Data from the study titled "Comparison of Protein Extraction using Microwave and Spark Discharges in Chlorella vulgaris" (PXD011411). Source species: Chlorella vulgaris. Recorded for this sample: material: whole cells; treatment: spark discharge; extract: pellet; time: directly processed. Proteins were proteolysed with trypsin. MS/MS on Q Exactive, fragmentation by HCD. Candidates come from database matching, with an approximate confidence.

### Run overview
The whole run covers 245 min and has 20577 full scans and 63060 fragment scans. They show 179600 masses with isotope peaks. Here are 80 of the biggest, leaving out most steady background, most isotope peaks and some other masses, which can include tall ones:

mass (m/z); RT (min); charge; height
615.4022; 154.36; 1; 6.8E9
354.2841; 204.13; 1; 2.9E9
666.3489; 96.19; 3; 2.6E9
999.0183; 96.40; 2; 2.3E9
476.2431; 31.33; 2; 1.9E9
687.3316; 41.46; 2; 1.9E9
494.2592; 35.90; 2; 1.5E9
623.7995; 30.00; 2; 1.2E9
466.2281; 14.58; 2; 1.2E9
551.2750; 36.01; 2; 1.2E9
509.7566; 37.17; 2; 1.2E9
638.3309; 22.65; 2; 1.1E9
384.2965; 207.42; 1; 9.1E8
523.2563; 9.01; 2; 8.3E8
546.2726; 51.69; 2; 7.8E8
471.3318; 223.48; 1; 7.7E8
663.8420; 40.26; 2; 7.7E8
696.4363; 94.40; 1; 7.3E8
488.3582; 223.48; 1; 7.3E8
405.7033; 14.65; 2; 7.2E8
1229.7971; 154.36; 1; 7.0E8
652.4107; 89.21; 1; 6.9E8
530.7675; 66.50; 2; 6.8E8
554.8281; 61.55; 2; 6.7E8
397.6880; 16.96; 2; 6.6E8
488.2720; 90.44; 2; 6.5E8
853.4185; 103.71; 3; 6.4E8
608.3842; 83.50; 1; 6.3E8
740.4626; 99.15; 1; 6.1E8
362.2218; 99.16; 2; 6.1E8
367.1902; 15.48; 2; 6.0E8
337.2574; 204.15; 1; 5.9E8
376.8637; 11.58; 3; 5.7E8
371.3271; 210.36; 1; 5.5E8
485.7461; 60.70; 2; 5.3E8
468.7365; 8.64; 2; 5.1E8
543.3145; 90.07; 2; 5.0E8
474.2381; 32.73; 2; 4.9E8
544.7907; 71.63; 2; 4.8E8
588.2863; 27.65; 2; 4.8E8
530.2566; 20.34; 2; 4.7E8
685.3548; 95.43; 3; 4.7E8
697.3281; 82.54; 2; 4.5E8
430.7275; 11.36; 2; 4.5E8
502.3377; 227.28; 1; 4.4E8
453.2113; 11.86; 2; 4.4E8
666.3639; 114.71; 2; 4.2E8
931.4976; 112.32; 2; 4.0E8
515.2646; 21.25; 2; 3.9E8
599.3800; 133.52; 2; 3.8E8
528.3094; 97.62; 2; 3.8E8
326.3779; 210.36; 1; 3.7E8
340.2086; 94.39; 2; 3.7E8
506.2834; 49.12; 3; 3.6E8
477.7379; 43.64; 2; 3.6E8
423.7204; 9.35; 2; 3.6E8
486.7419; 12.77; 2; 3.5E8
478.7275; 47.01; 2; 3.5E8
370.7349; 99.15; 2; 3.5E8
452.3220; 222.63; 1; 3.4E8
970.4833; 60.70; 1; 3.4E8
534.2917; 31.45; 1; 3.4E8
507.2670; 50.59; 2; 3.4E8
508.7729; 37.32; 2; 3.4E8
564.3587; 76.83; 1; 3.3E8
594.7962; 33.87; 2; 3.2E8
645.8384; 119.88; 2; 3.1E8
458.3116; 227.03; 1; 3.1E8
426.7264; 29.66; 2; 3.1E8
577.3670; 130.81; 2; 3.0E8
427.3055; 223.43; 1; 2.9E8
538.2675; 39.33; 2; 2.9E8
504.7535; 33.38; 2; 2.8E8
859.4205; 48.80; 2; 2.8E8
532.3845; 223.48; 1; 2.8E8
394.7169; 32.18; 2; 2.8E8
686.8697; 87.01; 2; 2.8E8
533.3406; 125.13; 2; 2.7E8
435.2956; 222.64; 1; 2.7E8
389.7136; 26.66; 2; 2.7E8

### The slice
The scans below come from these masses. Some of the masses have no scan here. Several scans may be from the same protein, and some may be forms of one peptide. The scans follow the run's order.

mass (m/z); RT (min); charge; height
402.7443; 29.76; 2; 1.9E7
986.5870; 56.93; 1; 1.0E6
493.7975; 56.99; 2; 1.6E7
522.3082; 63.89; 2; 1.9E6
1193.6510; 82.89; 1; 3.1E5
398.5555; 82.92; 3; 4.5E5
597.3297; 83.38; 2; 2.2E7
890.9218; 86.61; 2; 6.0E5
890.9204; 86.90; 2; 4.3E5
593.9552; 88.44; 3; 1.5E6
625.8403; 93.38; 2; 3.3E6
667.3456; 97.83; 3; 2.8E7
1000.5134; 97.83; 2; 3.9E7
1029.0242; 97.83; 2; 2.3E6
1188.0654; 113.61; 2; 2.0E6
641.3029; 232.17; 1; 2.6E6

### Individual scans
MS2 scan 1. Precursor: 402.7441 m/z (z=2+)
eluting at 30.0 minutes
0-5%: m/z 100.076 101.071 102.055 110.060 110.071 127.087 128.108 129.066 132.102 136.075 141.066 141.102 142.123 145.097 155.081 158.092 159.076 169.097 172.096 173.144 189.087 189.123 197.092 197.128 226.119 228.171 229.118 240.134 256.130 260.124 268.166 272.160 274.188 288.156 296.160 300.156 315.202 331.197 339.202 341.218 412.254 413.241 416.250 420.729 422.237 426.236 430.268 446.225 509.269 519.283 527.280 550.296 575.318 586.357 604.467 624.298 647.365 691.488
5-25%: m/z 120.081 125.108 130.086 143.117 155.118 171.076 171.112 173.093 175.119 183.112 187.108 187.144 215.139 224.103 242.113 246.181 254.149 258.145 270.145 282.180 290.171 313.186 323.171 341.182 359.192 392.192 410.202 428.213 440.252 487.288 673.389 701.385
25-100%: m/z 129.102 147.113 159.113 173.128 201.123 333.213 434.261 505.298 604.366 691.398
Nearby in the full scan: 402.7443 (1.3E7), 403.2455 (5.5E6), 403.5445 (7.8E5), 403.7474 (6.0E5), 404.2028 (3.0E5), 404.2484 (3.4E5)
Peaks accounted for: y1 (147.113); y2 (246.181); y3 (333.213); y4 (434.261); y5 (505.298); y6 (604.366); y7 (691.398); b2 (201.123); y1-H2O (129.102); y1-NH3 (130.086); y2-H2O (228.171); y3-H2O (315.202); y4-H2O (416.250); y5-H2O (487.288); y6-H2O (586.357); y7-H2O (673.389); b2-H2O (183.112); b3-H2O (282.180); a2 (173.128); int VA-CO (143.117); int AT-CO (145.097); int AT-H2O (155.081); int SV-CO (159.113); int SV-H2O (169.097); int TS-H2O (171.076); int VA (171.112); int AT (173.093); int SV (187.108); int TS (189.087); int SVA-H2O (240.134); int ATS-H2O (242.113); int VAT-H2O (254.149); int SVA (258.145); int ATS (260.124); int TSV-H2O (270.145); int VAT (272.160); int TSV (288.156); int SVAT (359.192)
Candidates, best first: {"LSVATSVK": "near certain"}
Source protein: Uncharacterized protein (D9Q98_002867, A0A9D4TUC4)

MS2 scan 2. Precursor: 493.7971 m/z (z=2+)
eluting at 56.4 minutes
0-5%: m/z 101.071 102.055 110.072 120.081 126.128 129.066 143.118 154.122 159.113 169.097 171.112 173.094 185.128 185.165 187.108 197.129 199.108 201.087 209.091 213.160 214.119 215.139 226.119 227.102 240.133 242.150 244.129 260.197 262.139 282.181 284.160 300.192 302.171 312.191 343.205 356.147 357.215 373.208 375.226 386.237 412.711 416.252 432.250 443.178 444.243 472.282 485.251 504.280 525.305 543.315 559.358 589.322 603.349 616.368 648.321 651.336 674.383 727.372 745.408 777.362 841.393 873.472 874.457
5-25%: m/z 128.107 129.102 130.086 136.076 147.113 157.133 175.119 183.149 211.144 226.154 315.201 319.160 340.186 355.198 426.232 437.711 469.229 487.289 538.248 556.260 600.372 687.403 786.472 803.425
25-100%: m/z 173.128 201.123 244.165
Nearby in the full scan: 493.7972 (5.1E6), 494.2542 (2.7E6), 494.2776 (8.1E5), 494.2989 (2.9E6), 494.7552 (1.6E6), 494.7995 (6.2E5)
Peaks accounted for: y1 (147.113); y2 (244.165); y3 (315.201); y4 (386.237); y5 (487.289); y6 (600.372); y7 (687.403); y8 (786.472); b2 (201.123); b3 (300.192); y1-H2O (129.102); y1-NH3 (130.086); y2-H2O (226.154); b3-H2O (282.181); a2 (173.128); int VS-CO (159.113); int AP (169.097); int IV-CO (185.165); int VS (187.108); int LT-H2O (197.129); int IV (213.160); int LT (215.139); int TAA-H2O (226.119); int AAP (240.133); int TAA (244.129); int SLT-H2O (284.160); int SLT (302.171); int LTAA (357.215); int SLTA (373.208)
Candidates, best first: {"SIVSLTAAPK": "near certain"}
Source protein: Uncharacterized protein (D9Q98_002867, A0A9D4TUC4)

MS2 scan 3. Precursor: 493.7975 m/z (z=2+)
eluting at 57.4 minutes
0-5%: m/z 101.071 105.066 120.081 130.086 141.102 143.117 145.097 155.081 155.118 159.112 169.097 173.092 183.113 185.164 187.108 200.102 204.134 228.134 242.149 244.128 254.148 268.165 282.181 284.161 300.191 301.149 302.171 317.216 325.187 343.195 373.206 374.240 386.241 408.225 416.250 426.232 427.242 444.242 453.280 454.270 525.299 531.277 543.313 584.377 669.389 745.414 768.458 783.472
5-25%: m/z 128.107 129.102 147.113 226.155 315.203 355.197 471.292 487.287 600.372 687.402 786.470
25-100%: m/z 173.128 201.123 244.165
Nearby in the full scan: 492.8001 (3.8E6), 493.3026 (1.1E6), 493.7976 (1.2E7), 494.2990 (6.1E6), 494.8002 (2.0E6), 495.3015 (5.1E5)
The same precursor as scan 2. The peaks in common include scan 2's y1, y2, y3, y4, y5, y6, y7 and y8.
Peaks accounted for: y1 (147.113); y2 (244.165); y3 (315.203); y4 (386.241); y5 (487.287); y6 (600.372); y7 (687.402); y8 (786.470); b2 (201.123); b3 (300.191); y1-H2O (129.102); y1-NH3 (130.086); y2-H2O (226.155); y7-H2O (669.389); y8-H2O (768.458); b2-H2O (183.113); b3-H2O (282.181); a2 (173.128); int AP-CO (141.102); int TA-CO (145.097); int TA-H2O (155.081); int VS-CO (159.112); int AP (169.097); int TA (173.092); int VS (187.108); int TAA (244.128); int SLT-H2O (284.161); int SLT (302.171); int SLTA (373.206)
Candidates, best first: {"SIVSLTAAPK": "near certain"}
Source protein: Uncharacterized protein (D9Q98_002867, A0A9D4TUC4)
Probably mixed in: VTAQLPGLGK (2+), giving y2 (204.134); y3 (317.216); y4 (374.240); y5 (471.292); y6 (584.377); y8 (783.472)

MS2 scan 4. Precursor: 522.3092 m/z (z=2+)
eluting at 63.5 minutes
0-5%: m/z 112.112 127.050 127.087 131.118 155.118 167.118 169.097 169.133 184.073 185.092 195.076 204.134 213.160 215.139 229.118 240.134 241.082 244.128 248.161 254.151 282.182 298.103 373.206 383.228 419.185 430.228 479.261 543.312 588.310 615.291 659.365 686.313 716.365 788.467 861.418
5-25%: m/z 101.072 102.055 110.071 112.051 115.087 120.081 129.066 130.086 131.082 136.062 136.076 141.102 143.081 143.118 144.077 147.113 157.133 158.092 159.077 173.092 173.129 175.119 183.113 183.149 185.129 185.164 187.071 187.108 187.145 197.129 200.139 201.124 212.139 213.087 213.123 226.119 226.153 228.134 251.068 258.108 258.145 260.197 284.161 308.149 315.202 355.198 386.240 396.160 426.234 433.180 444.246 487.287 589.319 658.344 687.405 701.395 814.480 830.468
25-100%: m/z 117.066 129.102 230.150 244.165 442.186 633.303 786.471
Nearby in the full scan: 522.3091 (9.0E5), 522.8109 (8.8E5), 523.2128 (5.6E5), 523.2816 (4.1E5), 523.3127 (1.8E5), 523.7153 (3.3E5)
Relative to scan 3, the neutral mass is about 57.02 Da heavier. Shared peaks include scan 3's y1, y2, y3, y4, y5, y7 and y8. Moved by the same mass: scan 3's b2 to 258.145.
Peaks accounted for: y1 (147.113); y2 (244.165); y3 (315.202); y4 (386.240); y5 (487.287); y7 (687.405); y8 (786.471); b2 (258.145); b4 (444.246); y1-H2O (129.102); y1-NH3 (130.086); y2-H2O (226.153); b2-H2O (240.134); b4-H2O (426.234); a1 (117.066); a2 (230.150); int TAA-H2O (226.119); int TAA (244.128); int SLTA (373.206)
Candidates, best first: {"[Carbamidomethyl]-SIVSLTAAPK": "likely"}
Source protein: Uncharacterized protein (D9Q98_002867, A0A9D4TUC4), if the peptide is right

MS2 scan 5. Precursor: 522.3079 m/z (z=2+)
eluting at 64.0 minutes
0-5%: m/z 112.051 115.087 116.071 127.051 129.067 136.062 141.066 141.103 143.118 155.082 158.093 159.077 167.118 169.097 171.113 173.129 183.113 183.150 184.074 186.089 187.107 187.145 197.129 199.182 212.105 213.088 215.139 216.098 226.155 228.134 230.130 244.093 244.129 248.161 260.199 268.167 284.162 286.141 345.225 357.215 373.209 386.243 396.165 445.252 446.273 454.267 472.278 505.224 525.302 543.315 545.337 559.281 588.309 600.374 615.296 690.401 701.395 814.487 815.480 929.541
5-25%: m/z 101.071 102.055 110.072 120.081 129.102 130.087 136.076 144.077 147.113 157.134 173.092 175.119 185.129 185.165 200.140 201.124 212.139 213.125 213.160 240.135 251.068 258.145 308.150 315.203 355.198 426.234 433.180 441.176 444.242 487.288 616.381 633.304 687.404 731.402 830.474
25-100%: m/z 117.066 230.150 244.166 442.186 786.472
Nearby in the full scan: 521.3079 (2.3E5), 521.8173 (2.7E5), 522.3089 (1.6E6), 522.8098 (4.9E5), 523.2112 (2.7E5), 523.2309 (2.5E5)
Against scan 3, the neutral mass is about 57.02 Da heavier. Recurring here: scan 3's y1, y2, y3, y4, y5, y6, y7 and y8. Shifted by that mass: that scan's b2 to 258.145, b3 to 357.215.
Peaks accounted for: y1 (147.113); y2 (244.166); y3 (315.203); y4 (386.243); y5 (487.288); y6 (600.374); y7 (687.404); y8 (786.472); b2 (258.145); b3 (357.215); b4 (444.242); y1-H2O (129.102); y1-NH3 (130.087); y2-H2O (226.155); b2-H2O (240.135); b4-H2O (426.234); a1 (117.066); a2 (230.150); int TAA (244.129); int SLTA (373.209)
Candidates, best first: {"[Carbamidomethyl]-SIVSLTAAPK": "likely"}
Source protein: Uncharacterized protein (D9Q98_002867, A0A9D4TUC4), if the peptide is right

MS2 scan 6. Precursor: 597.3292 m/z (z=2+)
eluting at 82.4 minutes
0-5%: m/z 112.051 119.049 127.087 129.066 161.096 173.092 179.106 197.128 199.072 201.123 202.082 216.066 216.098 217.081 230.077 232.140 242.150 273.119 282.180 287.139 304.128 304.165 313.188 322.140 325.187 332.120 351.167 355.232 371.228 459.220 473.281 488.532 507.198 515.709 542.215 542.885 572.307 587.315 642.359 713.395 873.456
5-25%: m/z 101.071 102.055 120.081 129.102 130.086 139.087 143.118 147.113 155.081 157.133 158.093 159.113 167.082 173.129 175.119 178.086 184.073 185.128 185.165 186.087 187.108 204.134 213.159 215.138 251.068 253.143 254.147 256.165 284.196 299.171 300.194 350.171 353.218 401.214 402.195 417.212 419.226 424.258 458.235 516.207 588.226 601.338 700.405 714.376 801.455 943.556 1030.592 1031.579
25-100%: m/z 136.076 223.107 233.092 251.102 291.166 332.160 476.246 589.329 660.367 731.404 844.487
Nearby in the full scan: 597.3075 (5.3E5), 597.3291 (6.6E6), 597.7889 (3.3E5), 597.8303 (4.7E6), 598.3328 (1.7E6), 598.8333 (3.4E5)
Peaks accounted for: y1 (147.113); y2 (204.134); y3 (291.166); y4 (419.226); y5 (476.246); y6 (589.329); y7 (660.367); y8 (731.404); y9 (844.487); y10 (943.556); y11 (1030.592); b2 (251.102); b3 (350.171); y1-H2O (129.102); y1-NH3 (130.086); y2-NH3 (187.108); y4-H2O (401.214); y4-NH3 (402.195); y5-H2O (458.235); y5-NH3 (459.220); y6-NH3 (572.307); y7-H2O (642.359); y8-H2O (713.395); y8-NH3 (714.376); b2-H2O (233.092); b3-H2O (332.160); b6-H2O (587.315); b7-H2O (700.405); a2 (223.107); int LA-CO (157.133); int GQ-CO (158.093); int LA (185.128); int VL-CO (185.165); int GQ (186.087); int VL (213.159); int QS (216.098); int ALG (242.150); int LAA (256.165); int GQS (273.119); int SVL-H2O (282.180); int VLA (284.196); int LGQ (299.171); int SVL (300.194); int AALG (313.188); int VLAA (355.232); int SVLA (371.228); imm. Q (101.071); imm. Y (136.076)
Candidates, best first: {"YSVLAALGQSGK": "near certain"}
Source protein: Uncharacterized protein (D9Q98_002867, A0A9D4TUC4)

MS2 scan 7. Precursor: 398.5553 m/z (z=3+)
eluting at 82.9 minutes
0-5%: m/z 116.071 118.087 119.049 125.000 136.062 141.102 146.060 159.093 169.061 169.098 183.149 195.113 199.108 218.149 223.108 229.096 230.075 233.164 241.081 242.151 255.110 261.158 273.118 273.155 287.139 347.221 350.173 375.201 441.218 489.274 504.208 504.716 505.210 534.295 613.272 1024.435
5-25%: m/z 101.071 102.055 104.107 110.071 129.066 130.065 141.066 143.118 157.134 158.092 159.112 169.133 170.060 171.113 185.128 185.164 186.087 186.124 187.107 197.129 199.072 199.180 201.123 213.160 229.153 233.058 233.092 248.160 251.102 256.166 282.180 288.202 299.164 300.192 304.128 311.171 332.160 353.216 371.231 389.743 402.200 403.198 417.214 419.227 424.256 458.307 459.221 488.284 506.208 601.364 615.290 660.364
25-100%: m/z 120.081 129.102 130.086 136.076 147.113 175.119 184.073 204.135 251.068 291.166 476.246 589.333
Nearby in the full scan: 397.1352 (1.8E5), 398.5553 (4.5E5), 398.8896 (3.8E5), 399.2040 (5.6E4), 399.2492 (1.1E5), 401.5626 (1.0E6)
The same neutral mass as scan 6, in a different charge state. Shared peaks include scan 6's b3, y1, y2, y3, y4, y5, y6 and y7.
Peaks accounted for: y1 (147.113); y2 (204.135); y3 (291.166); y4 (419.227); y5 (476.246); y6 (589.333); y7 (660.364); b2 (251.102); b3 (350.173); b5 (534.295); y1-H2O (129.102); y1-NH3 (130.086); y2-H2O (186.124); y2-NH3 (187.107); y3-H2O (273.155); y4-NH3 (402.200); y5-NH3 (459.221); b2-H2O (233.092); b3-H2O (332.160); a2 (223.108); int ALG (242.151); int GQS-H2O (255.110); int LAA (256.166); int GQS (273.118); int SVL-H2O (282.180); int SVL (300.192); int SVLA (371.231); imm. Q (101.071); imm. Y (136.076)
Candidates, best first: {"YSVLAALGQSGK": "near certain"}
Source protein: Uncharacterized protein (D9Q98_002867, A0A9D4TUC4)

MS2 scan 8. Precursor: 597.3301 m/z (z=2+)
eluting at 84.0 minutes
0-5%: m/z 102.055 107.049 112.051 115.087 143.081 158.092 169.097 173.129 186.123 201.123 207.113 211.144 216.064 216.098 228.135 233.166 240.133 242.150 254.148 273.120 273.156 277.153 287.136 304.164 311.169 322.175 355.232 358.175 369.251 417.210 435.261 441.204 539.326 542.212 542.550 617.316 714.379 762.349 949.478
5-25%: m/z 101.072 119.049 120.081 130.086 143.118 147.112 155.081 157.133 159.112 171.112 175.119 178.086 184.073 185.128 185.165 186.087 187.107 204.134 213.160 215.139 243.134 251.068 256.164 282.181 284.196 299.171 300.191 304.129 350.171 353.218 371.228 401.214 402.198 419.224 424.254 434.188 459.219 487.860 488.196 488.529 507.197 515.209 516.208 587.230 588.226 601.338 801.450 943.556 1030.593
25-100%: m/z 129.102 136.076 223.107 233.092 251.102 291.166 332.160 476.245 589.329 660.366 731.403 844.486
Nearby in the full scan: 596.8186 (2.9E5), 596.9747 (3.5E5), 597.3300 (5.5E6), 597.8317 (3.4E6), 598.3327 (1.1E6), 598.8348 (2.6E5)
The same neutral mass as scan 7, in a different charge state. Shared peaks include that scan's b3, y1, y2, y3, y4, y5, y6 and y7.
Peaks accounted for: y1 (147.112); y2 (204.134); y3 (291.166); y4 (419.224); y5 (476.245); y6 (589.329); y7 (660.366); y8 (731.403); y9 (844.486); y10 (943.556); y11 (1030.593); b2 (251.102); b3 (350.171); y1-H2O (129.102); y1-NH3 (130.086); y2-H2O (186.123); y2-NH3 (187.107); y3-H2O (273.156); y4-H2O (401.214); y4-NH3 (402.198); y5-NH3 (459.219); y8-NH3 (714.379); b2-H2O (233.092); b3-H2O (332.160); a2 (223.107); a3 (322.175); int AA-CO (115.087); int AA (143.081); int LG-CO (143.118); int LA-CO (157.133); int GQ-CO (158.092); int LG (171.112); int LA (185.128); int VL-CO (185.165); int GQ (186.087); int VL (213.160); int QS (216.098); int ALG (242.150); int LAA (256.164); int GQS (273.120); int SVL-H2O (282.181); int VLA (284.196); int LGQ (299.171); int SVL (300.191); int VLAA (355.232); int LAAL (369.251); int SVLA (371.228); imm. Q (101.072); imm. Y (136.076)
Candidates, best first: {"YSVLAALGQSGK": "near certain"}
Source protein: Uncharacterized protein (D9Q98_002867, A0A9D4TUC4)

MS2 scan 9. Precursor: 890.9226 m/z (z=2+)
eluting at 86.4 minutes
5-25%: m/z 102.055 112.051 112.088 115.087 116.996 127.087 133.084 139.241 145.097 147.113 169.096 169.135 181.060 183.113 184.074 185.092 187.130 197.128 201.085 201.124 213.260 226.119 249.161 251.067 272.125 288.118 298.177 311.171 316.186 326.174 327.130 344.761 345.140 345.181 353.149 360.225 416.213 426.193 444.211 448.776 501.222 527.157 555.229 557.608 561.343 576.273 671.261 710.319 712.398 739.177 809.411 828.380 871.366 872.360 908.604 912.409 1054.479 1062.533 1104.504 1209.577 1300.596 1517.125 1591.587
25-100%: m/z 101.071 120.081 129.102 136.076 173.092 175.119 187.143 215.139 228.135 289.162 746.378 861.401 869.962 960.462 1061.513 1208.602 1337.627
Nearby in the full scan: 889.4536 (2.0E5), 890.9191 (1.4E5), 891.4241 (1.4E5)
Peaks accounted for: y1 (175.119); y2 (289.162); y5 (576.273); y7 (746.378); y8 (861.401); y9 (960.462); y10 (1061.513); y11 (1208.602); y12 (1337.627); b2 (173.092); b3 (288.118); b4 (345.140); b5 (444.211); b4-H2O (327.130); b5-H2O (426.193); a2 (145.097); a5 (416.213); int DGV (272.125); imm. E (102.055); imm. R-NH3 (112.088); imm. F (120.081)
Candidates, best first: {"TADGVEFTVN[Deamidated]AVATDNR": "near certain"}
Source protein: Uncharacterized protein (D9Q98_002867, A0A9D4TUC4)

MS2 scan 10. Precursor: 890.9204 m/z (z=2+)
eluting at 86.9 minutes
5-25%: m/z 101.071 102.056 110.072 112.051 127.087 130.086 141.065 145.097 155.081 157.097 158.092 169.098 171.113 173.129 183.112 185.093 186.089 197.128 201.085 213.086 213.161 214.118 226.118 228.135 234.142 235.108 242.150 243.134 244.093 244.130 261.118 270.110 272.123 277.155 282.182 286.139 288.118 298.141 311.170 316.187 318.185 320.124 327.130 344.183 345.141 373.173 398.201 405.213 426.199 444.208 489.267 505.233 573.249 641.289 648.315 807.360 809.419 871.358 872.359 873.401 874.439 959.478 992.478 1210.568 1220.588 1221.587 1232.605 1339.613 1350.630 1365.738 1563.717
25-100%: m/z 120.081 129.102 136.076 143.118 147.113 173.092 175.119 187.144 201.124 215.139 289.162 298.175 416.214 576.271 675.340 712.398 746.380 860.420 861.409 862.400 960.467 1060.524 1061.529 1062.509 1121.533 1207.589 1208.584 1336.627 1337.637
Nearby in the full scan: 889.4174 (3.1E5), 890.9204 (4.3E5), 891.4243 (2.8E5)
Same precursor as scan 9. Shared peaks include that scan's y2, y5, y7, y8, y9, y10, y11 and y12.
Peaks accounted for: y1 (175.119); y2 (289.162); y4 (505.233); y5 (576.271); y6 (675.340); y7 (746.380); y8 (861.409); y9 (960.467); y10 (1061.529); y11 (1208.584); y12 (1337.637); b2 (173.092); b3 (288.118); b4 (345.141); b5 (444.208); b6 (573.249); y1-NH3 (158.092); b2-H2O (155.081); b3-H2O (270.110); b4-H2O (327.130); b5-H2O (426.199); a2 (145.097); a5 (416.214); int AVA (242.150); int ADG (244.093); int DGV (272.123); int GVE (286.139); imm. E (102.056); imm. F (120.081)
Candidates, best first: {"TADGVEFTVN[Deamidated]AVATDNR": "near certain"}
Source protein: Uncharacterized protein (D9Q98_002867, A0A9D4TUC4)

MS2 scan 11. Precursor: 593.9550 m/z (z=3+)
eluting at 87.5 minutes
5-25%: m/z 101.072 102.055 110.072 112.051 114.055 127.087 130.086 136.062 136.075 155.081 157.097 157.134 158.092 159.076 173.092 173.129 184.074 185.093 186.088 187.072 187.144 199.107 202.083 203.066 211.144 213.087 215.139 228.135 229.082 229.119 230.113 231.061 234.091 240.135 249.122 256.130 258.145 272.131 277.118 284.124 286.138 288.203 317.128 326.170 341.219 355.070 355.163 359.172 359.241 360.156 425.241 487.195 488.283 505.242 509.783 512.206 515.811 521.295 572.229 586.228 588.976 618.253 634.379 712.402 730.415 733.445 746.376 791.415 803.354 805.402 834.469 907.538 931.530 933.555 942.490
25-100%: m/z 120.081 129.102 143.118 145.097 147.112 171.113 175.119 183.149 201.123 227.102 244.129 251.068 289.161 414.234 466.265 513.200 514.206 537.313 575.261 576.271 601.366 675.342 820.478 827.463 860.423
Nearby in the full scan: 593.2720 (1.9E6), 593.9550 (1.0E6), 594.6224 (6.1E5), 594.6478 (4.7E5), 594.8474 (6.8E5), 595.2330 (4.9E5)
Compared with scan 10, this peptide measures about 0.98 Da lighter. The peaks in common include scan 10's b2, y1, y2, y4, y5, y6 and y7. Shifted by that mass: scan 10's y8 to 860.423.
Peaks accounted for: y1 (175.119); y2 (289.161); y4 (505.242); y5 (576.271); y6 (675.342); y7 (746.376); y8 (860.423); b2 (173.092); y1-NH3 (158.092); y2-NH3 (272.131); b2-H2O (155.081); b8-H2O (803.354); a2 (145.097); int GVE (286.138); imm. E (102.055); imm. F (120.081)
Candidates, best first: {"TADGVEFTVNAVATDNR": "near certain"}
Source protein: Uncharacterized protein (D9Q98_002867, A0A9D4TUC4)

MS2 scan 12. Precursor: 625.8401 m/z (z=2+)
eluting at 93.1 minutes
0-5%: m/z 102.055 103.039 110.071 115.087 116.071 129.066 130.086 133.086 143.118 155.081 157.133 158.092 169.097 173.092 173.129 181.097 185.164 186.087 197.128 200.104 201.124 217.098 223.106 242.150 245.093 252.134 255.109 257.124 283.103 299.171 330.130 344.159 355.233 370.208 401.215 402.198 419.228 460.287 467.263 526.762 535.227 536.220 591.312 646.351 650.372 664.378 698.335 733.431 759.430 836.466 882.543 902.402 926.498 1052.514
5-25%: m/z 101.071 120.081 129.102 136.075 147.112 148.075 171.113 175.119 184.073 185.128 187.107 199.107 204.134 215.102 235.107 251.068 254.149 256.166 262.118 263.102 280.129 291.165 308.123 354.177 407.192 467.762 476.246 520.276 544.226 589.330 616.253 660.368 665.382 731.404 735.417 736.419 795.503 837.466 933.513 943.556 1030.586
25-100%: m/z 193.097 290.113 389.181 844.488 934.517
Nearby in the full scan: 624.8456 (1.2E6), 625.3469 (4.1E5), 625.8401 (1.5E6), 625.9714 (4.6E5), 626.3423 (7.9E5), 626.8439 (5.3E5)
Compared with scan 8, the neutral mass is about 57.02 Da heavier. Shared peaks include that scan's y4, y5, y6, y7, y8, y9, y10 and y11. Moved by the same mass: scan 8's b2 to 308.123, b3 to 407.192.
Peaks accounted for: y1 (147.112); y2 (204.134); y3 (291.165); y4 (419.228); y5 (476.246); y6 (589.330); y7 (660.368); y8 (731.404); y9 (844.488); y10 (943.556); y11 (1030.586); b2 (308.123); b3 (407.192); b4 (520.276); b5 (591.312); y1-H2O (129.102); y1-NH3 (130.086); y2-NH3 (187.107); y4-H2O (401.215); y4-NH3 (402.198); b2-H2O (290.113); b3-H2O (389.181); a1 (193.097); a2 (280.129); int LG-CO (143.118); int LA-CO (157.133); int GQ-CO (158.092); int LG (171.113); int LA (185.128); int GQ (186.087); int ALG (242.150); int LAA (256.166); int LGQ (299.171); int VLAA (355.233); int ALGQ (370.208); imm. Q (101.071); imm. Y (136.075)
Candidates, best first: {"[Carbamidomethyl]-YSVLAALGQSGK": "very likely"}
Source protein: Uncharacterized protein (D9Q98_002867, A0A9D4TUC4)

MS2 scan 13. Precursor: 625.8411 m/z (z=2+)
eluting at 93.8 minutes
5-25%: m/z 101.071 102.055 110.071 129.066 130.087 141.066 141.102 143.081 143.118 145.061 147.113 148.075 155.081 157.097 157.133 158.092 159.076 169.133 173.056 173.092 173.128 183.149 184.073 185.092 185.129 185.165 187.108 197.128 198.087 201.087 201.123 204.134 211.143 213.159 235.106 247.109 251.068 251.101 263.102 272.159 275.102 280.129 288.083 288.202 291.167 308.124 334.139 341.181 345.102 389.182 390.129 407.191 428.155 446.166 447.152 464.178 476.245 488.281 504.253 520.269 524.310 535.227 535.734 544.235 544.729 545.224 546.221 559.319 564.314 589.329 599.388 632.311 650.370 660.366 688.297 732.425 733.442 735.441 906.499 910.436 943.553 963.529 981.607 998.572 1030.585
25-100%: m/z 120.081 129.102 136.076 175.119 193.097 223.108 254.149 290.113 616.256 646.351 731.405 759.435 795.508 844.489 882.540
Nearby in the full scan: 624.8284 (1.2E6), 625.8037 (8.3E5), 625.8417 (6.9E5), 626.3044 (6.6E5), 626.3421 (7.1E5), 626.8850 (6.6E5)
Same precursor as scan 12. The peaks in common include that scan's y3, y5, y6, y7, y8, y9, y10 and y11.
Peaks accounted for: y1 (147.113); y2 (204.134); y3 (291.167); y5 (476.245); y6 (589.329); y7 (660.366); y8 (731.405); y9 (844.489); y10 (943.553); y11 (1030.585); b2 (308.124); b3 (407.191); b4 (520.269); y1-H2O (129.102); y1-NH3 (130.087); y2-NH3 (187.108); b2-H2O (290.113); b3-H2O (389.182); a1 (193.097); a2 (280.129); imm. Q (101.071); imm. Y (136.076)
Candidates, best first: {"[Carbamidomethyl]-YSVLAALGQSGK": "very likely"}
Source protein: Uncharacterized protein (D9Q98_002867, A0A9D4TUC4)

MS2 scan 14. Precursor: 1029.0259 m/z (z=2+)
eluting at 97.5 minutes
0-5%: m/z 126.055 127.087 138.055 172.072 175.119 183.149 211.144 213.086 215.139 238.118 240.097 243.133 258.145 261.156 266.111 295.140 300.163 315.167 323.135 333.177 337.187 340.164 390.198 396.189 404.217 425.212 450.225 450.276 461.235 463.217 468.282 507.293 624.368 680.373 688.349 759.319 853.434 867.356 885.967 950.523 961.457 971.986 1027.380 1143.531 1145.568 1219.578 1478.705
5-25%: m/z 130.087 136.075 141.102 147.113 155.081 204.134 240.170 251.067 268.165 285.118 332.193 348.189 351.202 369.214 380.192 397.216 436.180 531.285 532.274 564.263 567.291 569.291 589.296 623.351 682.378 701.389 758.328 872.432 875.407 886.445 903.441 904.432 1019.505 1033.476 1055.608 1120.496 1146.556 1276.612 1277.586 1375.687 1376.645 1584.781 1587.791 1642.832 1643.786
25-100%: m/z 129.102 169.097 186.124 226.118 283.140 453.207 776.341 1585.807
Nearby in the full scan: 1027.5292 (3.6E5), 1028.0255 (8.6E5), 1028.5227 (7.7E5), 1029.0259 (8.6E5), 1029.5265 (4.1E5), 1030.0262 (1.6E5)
Peaks accounted for: y1 (204.134); y2 (261.156); y3 (348.189); y4 (463.217); y5 (564.263); y7 (776.341); y8 (875.407); y10 (1033.476); y11 (1120.496); y12 (1219.578); y13 (1276.612); y14 (1375.687); y14++ (688.349); y18++ (872.432); b2 (243.133); b7 (682.378); y1-H2O (186.124); y7-H2O (758.328); y7-NH3 (759.319); a2 (215.139); int APG (226.118); int TVG (258.145); int PGL (268.165); int PGLT (369.214); int PGLTV (468.282)
Candidates, best first: {"ELAPGLTVGVSGTVPDTDSGK[Carbamidomethyl]": "long shot", "ELAPGLTVGVSGTVPDTD[Carbamidomethyl]SGK": "long shot"}
These differ only in where the modification sits.
Source protein: Uncharacterized protein (D9Q98_002867, A0A9D4TUC4), if the peptide is right

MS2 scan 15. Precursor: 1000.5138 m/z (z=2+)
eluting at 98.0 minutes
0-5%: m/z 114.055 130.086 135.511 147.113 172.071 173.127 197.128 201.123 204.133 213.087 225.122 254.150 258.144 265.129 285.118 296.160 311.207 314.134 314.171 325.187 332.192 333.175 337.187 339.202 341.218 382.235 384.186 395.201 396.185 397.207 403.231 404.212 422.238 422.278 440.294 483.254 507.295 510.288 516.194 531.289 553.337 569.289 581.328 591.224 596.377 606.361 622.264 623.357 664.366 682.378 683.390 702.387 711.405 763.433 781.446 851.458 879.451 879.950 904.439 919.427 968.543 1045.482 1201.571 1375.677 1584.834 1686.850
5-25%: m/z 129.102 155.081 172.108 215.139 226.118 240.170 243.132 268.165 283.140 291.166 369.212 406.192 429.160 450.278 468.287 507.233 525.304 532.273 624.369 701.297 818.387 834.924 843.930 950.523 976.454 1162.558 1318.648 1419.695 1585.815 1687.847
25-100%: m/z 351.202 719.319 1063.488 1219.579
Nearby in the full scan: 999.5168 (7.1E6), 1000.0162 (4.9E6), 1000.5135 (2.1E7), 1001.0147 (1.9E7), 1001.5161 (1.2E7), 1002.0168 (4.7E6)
Peaks accounted for: y1 (147.113); y2 (204.133); y3 (291.166); y4 (406.192); y6 (622.264); y7 (719.319); y8 (818.387); y9 (919.427); y10 (976.454); y11 (1063.488); y12 (1162.558); y13 (1219.579); y14 (1318.648); y15 (1419.695); y18 (1686.850); y18++ (843.930); y19++ (879.451); b2 (243.132); b3 (314.171); b6 (581.328); b7 (682.378); b8 (781.446); y1-H2O (129.102); y1-NH3 (130.086); y11-H2O (1045.482); y13-H2O (1201.571); y18-H2O++ (834.924); b2-H2O (225.122); b3-H2O (296.160); b7-H2O (664.366); b8-H2O (763.433); a2 (215.139); a6 (553.337); int PG (155.081); int TV-CO (173.127); int VP (197.128); int TV (201.123); int PD (213.087); int APG (226.118); int TVG (258.144); int PGL (268.165); int PDT (314.134); int LAPG (339.202); int PGLT (369.212); int PDTD (429.160); int PDTDS (516.194); int PGLTVG (525.304); y19++ isotope (879.950); y18 isotope (1687.847)
Candidates, best first: {"ELAPGLTVGVSGTVPDTDSGK": "near certain"}
Source protein: Uncharacterized protein (D9Q98_002867, A0A9D4TUC4)

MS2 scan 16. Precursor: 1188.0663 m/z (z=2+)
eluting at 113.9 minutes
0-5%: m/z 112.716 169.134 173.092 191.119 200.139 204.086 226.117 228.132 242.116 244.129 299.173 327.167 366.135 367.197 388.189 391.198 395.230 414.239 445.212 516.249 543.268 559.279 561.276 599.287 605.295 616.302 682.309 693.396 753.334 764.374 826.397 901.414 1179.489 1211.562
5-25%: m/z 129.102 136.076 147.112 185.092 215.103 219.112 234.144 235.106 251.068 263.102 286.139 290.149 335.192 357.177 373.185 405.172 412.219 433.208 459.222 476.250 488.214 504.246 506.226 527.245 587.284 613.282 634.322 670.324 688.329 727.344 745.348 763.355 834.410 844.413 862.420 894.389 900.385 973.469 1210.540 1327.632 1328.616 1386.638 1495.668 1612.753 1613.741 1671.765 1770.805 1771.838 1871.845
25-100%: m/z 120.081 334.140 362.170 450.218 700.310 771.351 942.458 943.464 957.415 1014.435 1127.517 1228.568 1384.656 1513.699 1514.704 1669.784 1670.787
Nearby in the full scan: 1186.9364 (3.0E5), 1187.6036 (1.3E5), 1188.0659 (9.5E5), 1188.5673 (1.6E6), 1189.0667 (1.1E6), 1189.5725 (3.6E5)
Peaks accounted for: y1 (147.112); y2 (234.144); y3 (335.192); y4 (450.218); y5 (613.282); y6 (700.310); y7 (771.351); y8 (900.385); y9 (957.415); y10 (1014.435); y11 (1127.517); y12 (1228.568); y13 (1327.632); y14 (1384.656); y15 (1513.699); y16 (1612.753); y17 (1669.784); b2 (215.103); b3 (362.170); b4 (433.208); b5 (504.246); b6 (605.295); b8 (763.355); b9 (862.420); y1-H2O (129.102); y6-H2O (682.309); y7-H2O (753.334); y17-H2O++ (826.397); b6-H2O (587.284); b7-H2O (688.329); b8-H2O (745.348); b9-H2O (844.413); b10-H2O (973.469); a5 (476.250); int AT (173.092); int FA-CO (191.119); int FA (219.112); int AAT-H2O (226.117); int LGG (228.132); int DF-CO (235.106); int AAT (244.129); int DF (263.102); int GVE (286.139); int FAA (290.149); int DFA (334.140); int LGGE (357.177); int FAAT (391.198); imm. F (120.081); imm. Y (136.076); y15 isotope (1514.704); y17 isotope (1670.787)
Candidates, best first: {"VDFAATTGVEGVTLGGEASYDTSK": "near certain"}
Source protein: Uncharacterized protein (D9Q98_002867, A0A9D4TUC4)

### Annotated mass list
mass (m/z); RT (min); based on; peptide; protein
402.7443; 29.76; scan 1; LSVATSVK; Uncharacterized protein (A0A9D4TUC4)
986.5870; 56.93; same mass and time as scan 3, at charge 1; SIVSLTAAPK; Uncharacterized protein (A0A9D4TUC4)
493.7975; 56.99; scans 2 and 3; SIVSLTAAPK; Uncharacterized protein (A0A9D4TUC4)
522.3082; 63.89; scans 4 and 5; [Carbamidomethyl]-SIVSLTAAPK (uncertain); Uncharacterized protein (A0A9D4TUC4), if the peptide is right
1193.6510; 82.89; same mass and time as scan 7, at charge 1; YSVLAALGQSGK; Uncharacterized protein (A0A9D4TUC4)
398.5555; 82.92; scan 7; YSVLAALGQSGK; Uncharacterized protein (A0A9D4TUC4)
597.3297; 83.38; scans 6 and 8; YSVLAALGQSGK; Uncharacterized protein (A0A9D4TUC4)
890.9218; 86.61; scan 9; TADGVEFTVN[Deamidated]AVATDNR; Uncharacterized protein (A0A9D4TUC4)
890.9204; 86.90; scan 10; TADGVEFTVN[Deamidated]AVATDNR; Uncharacterized protein (A0A9D4TUC4)
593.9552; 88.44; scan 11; TADGVEFTVNAVATDNR; Uncharacterized protein (A0A9D4TUC4)
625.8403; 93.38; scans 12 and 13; [Carbamidomethyl]-YSVLAALGQSGK; Uncharacterized protein (A0A9D4TUC4)
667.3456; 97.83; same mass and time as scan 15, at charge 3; ELAPGLTVGVSGTVPDTDSGK; Uncharacterized protein (A0A9D4TUC4)
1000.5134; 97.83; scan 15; ELAPGLTVGVSGTVPDTDSGK; Uncharacterized protein (A0A9D4TUC4)
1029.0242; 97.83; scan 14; ELAPGLTVGVSGTVPDTDSGK[Carbamidomethyl] (only a guess); Uncharacterized protein (A0A9D4TUC4), if the peptide is right
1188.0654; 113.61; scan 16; VDFAATTGVEGVTLGGEASYDTSK; Uncharacterized protein (A0A9D4TUC4)
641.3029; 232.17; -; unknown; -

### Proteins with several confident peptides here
- Scans 1, 2, 3, 6, 7, 8, 9, 10, 11, 12, 13, 15 and 16: 6 peptides of Uncharacterized protein (D9Q98_002867, A0A9D4TUC4). These scans cover residues 37-53, 67-107 and 121-154 of its 275 residues. Scans 4, 5 and 14 may belong here too.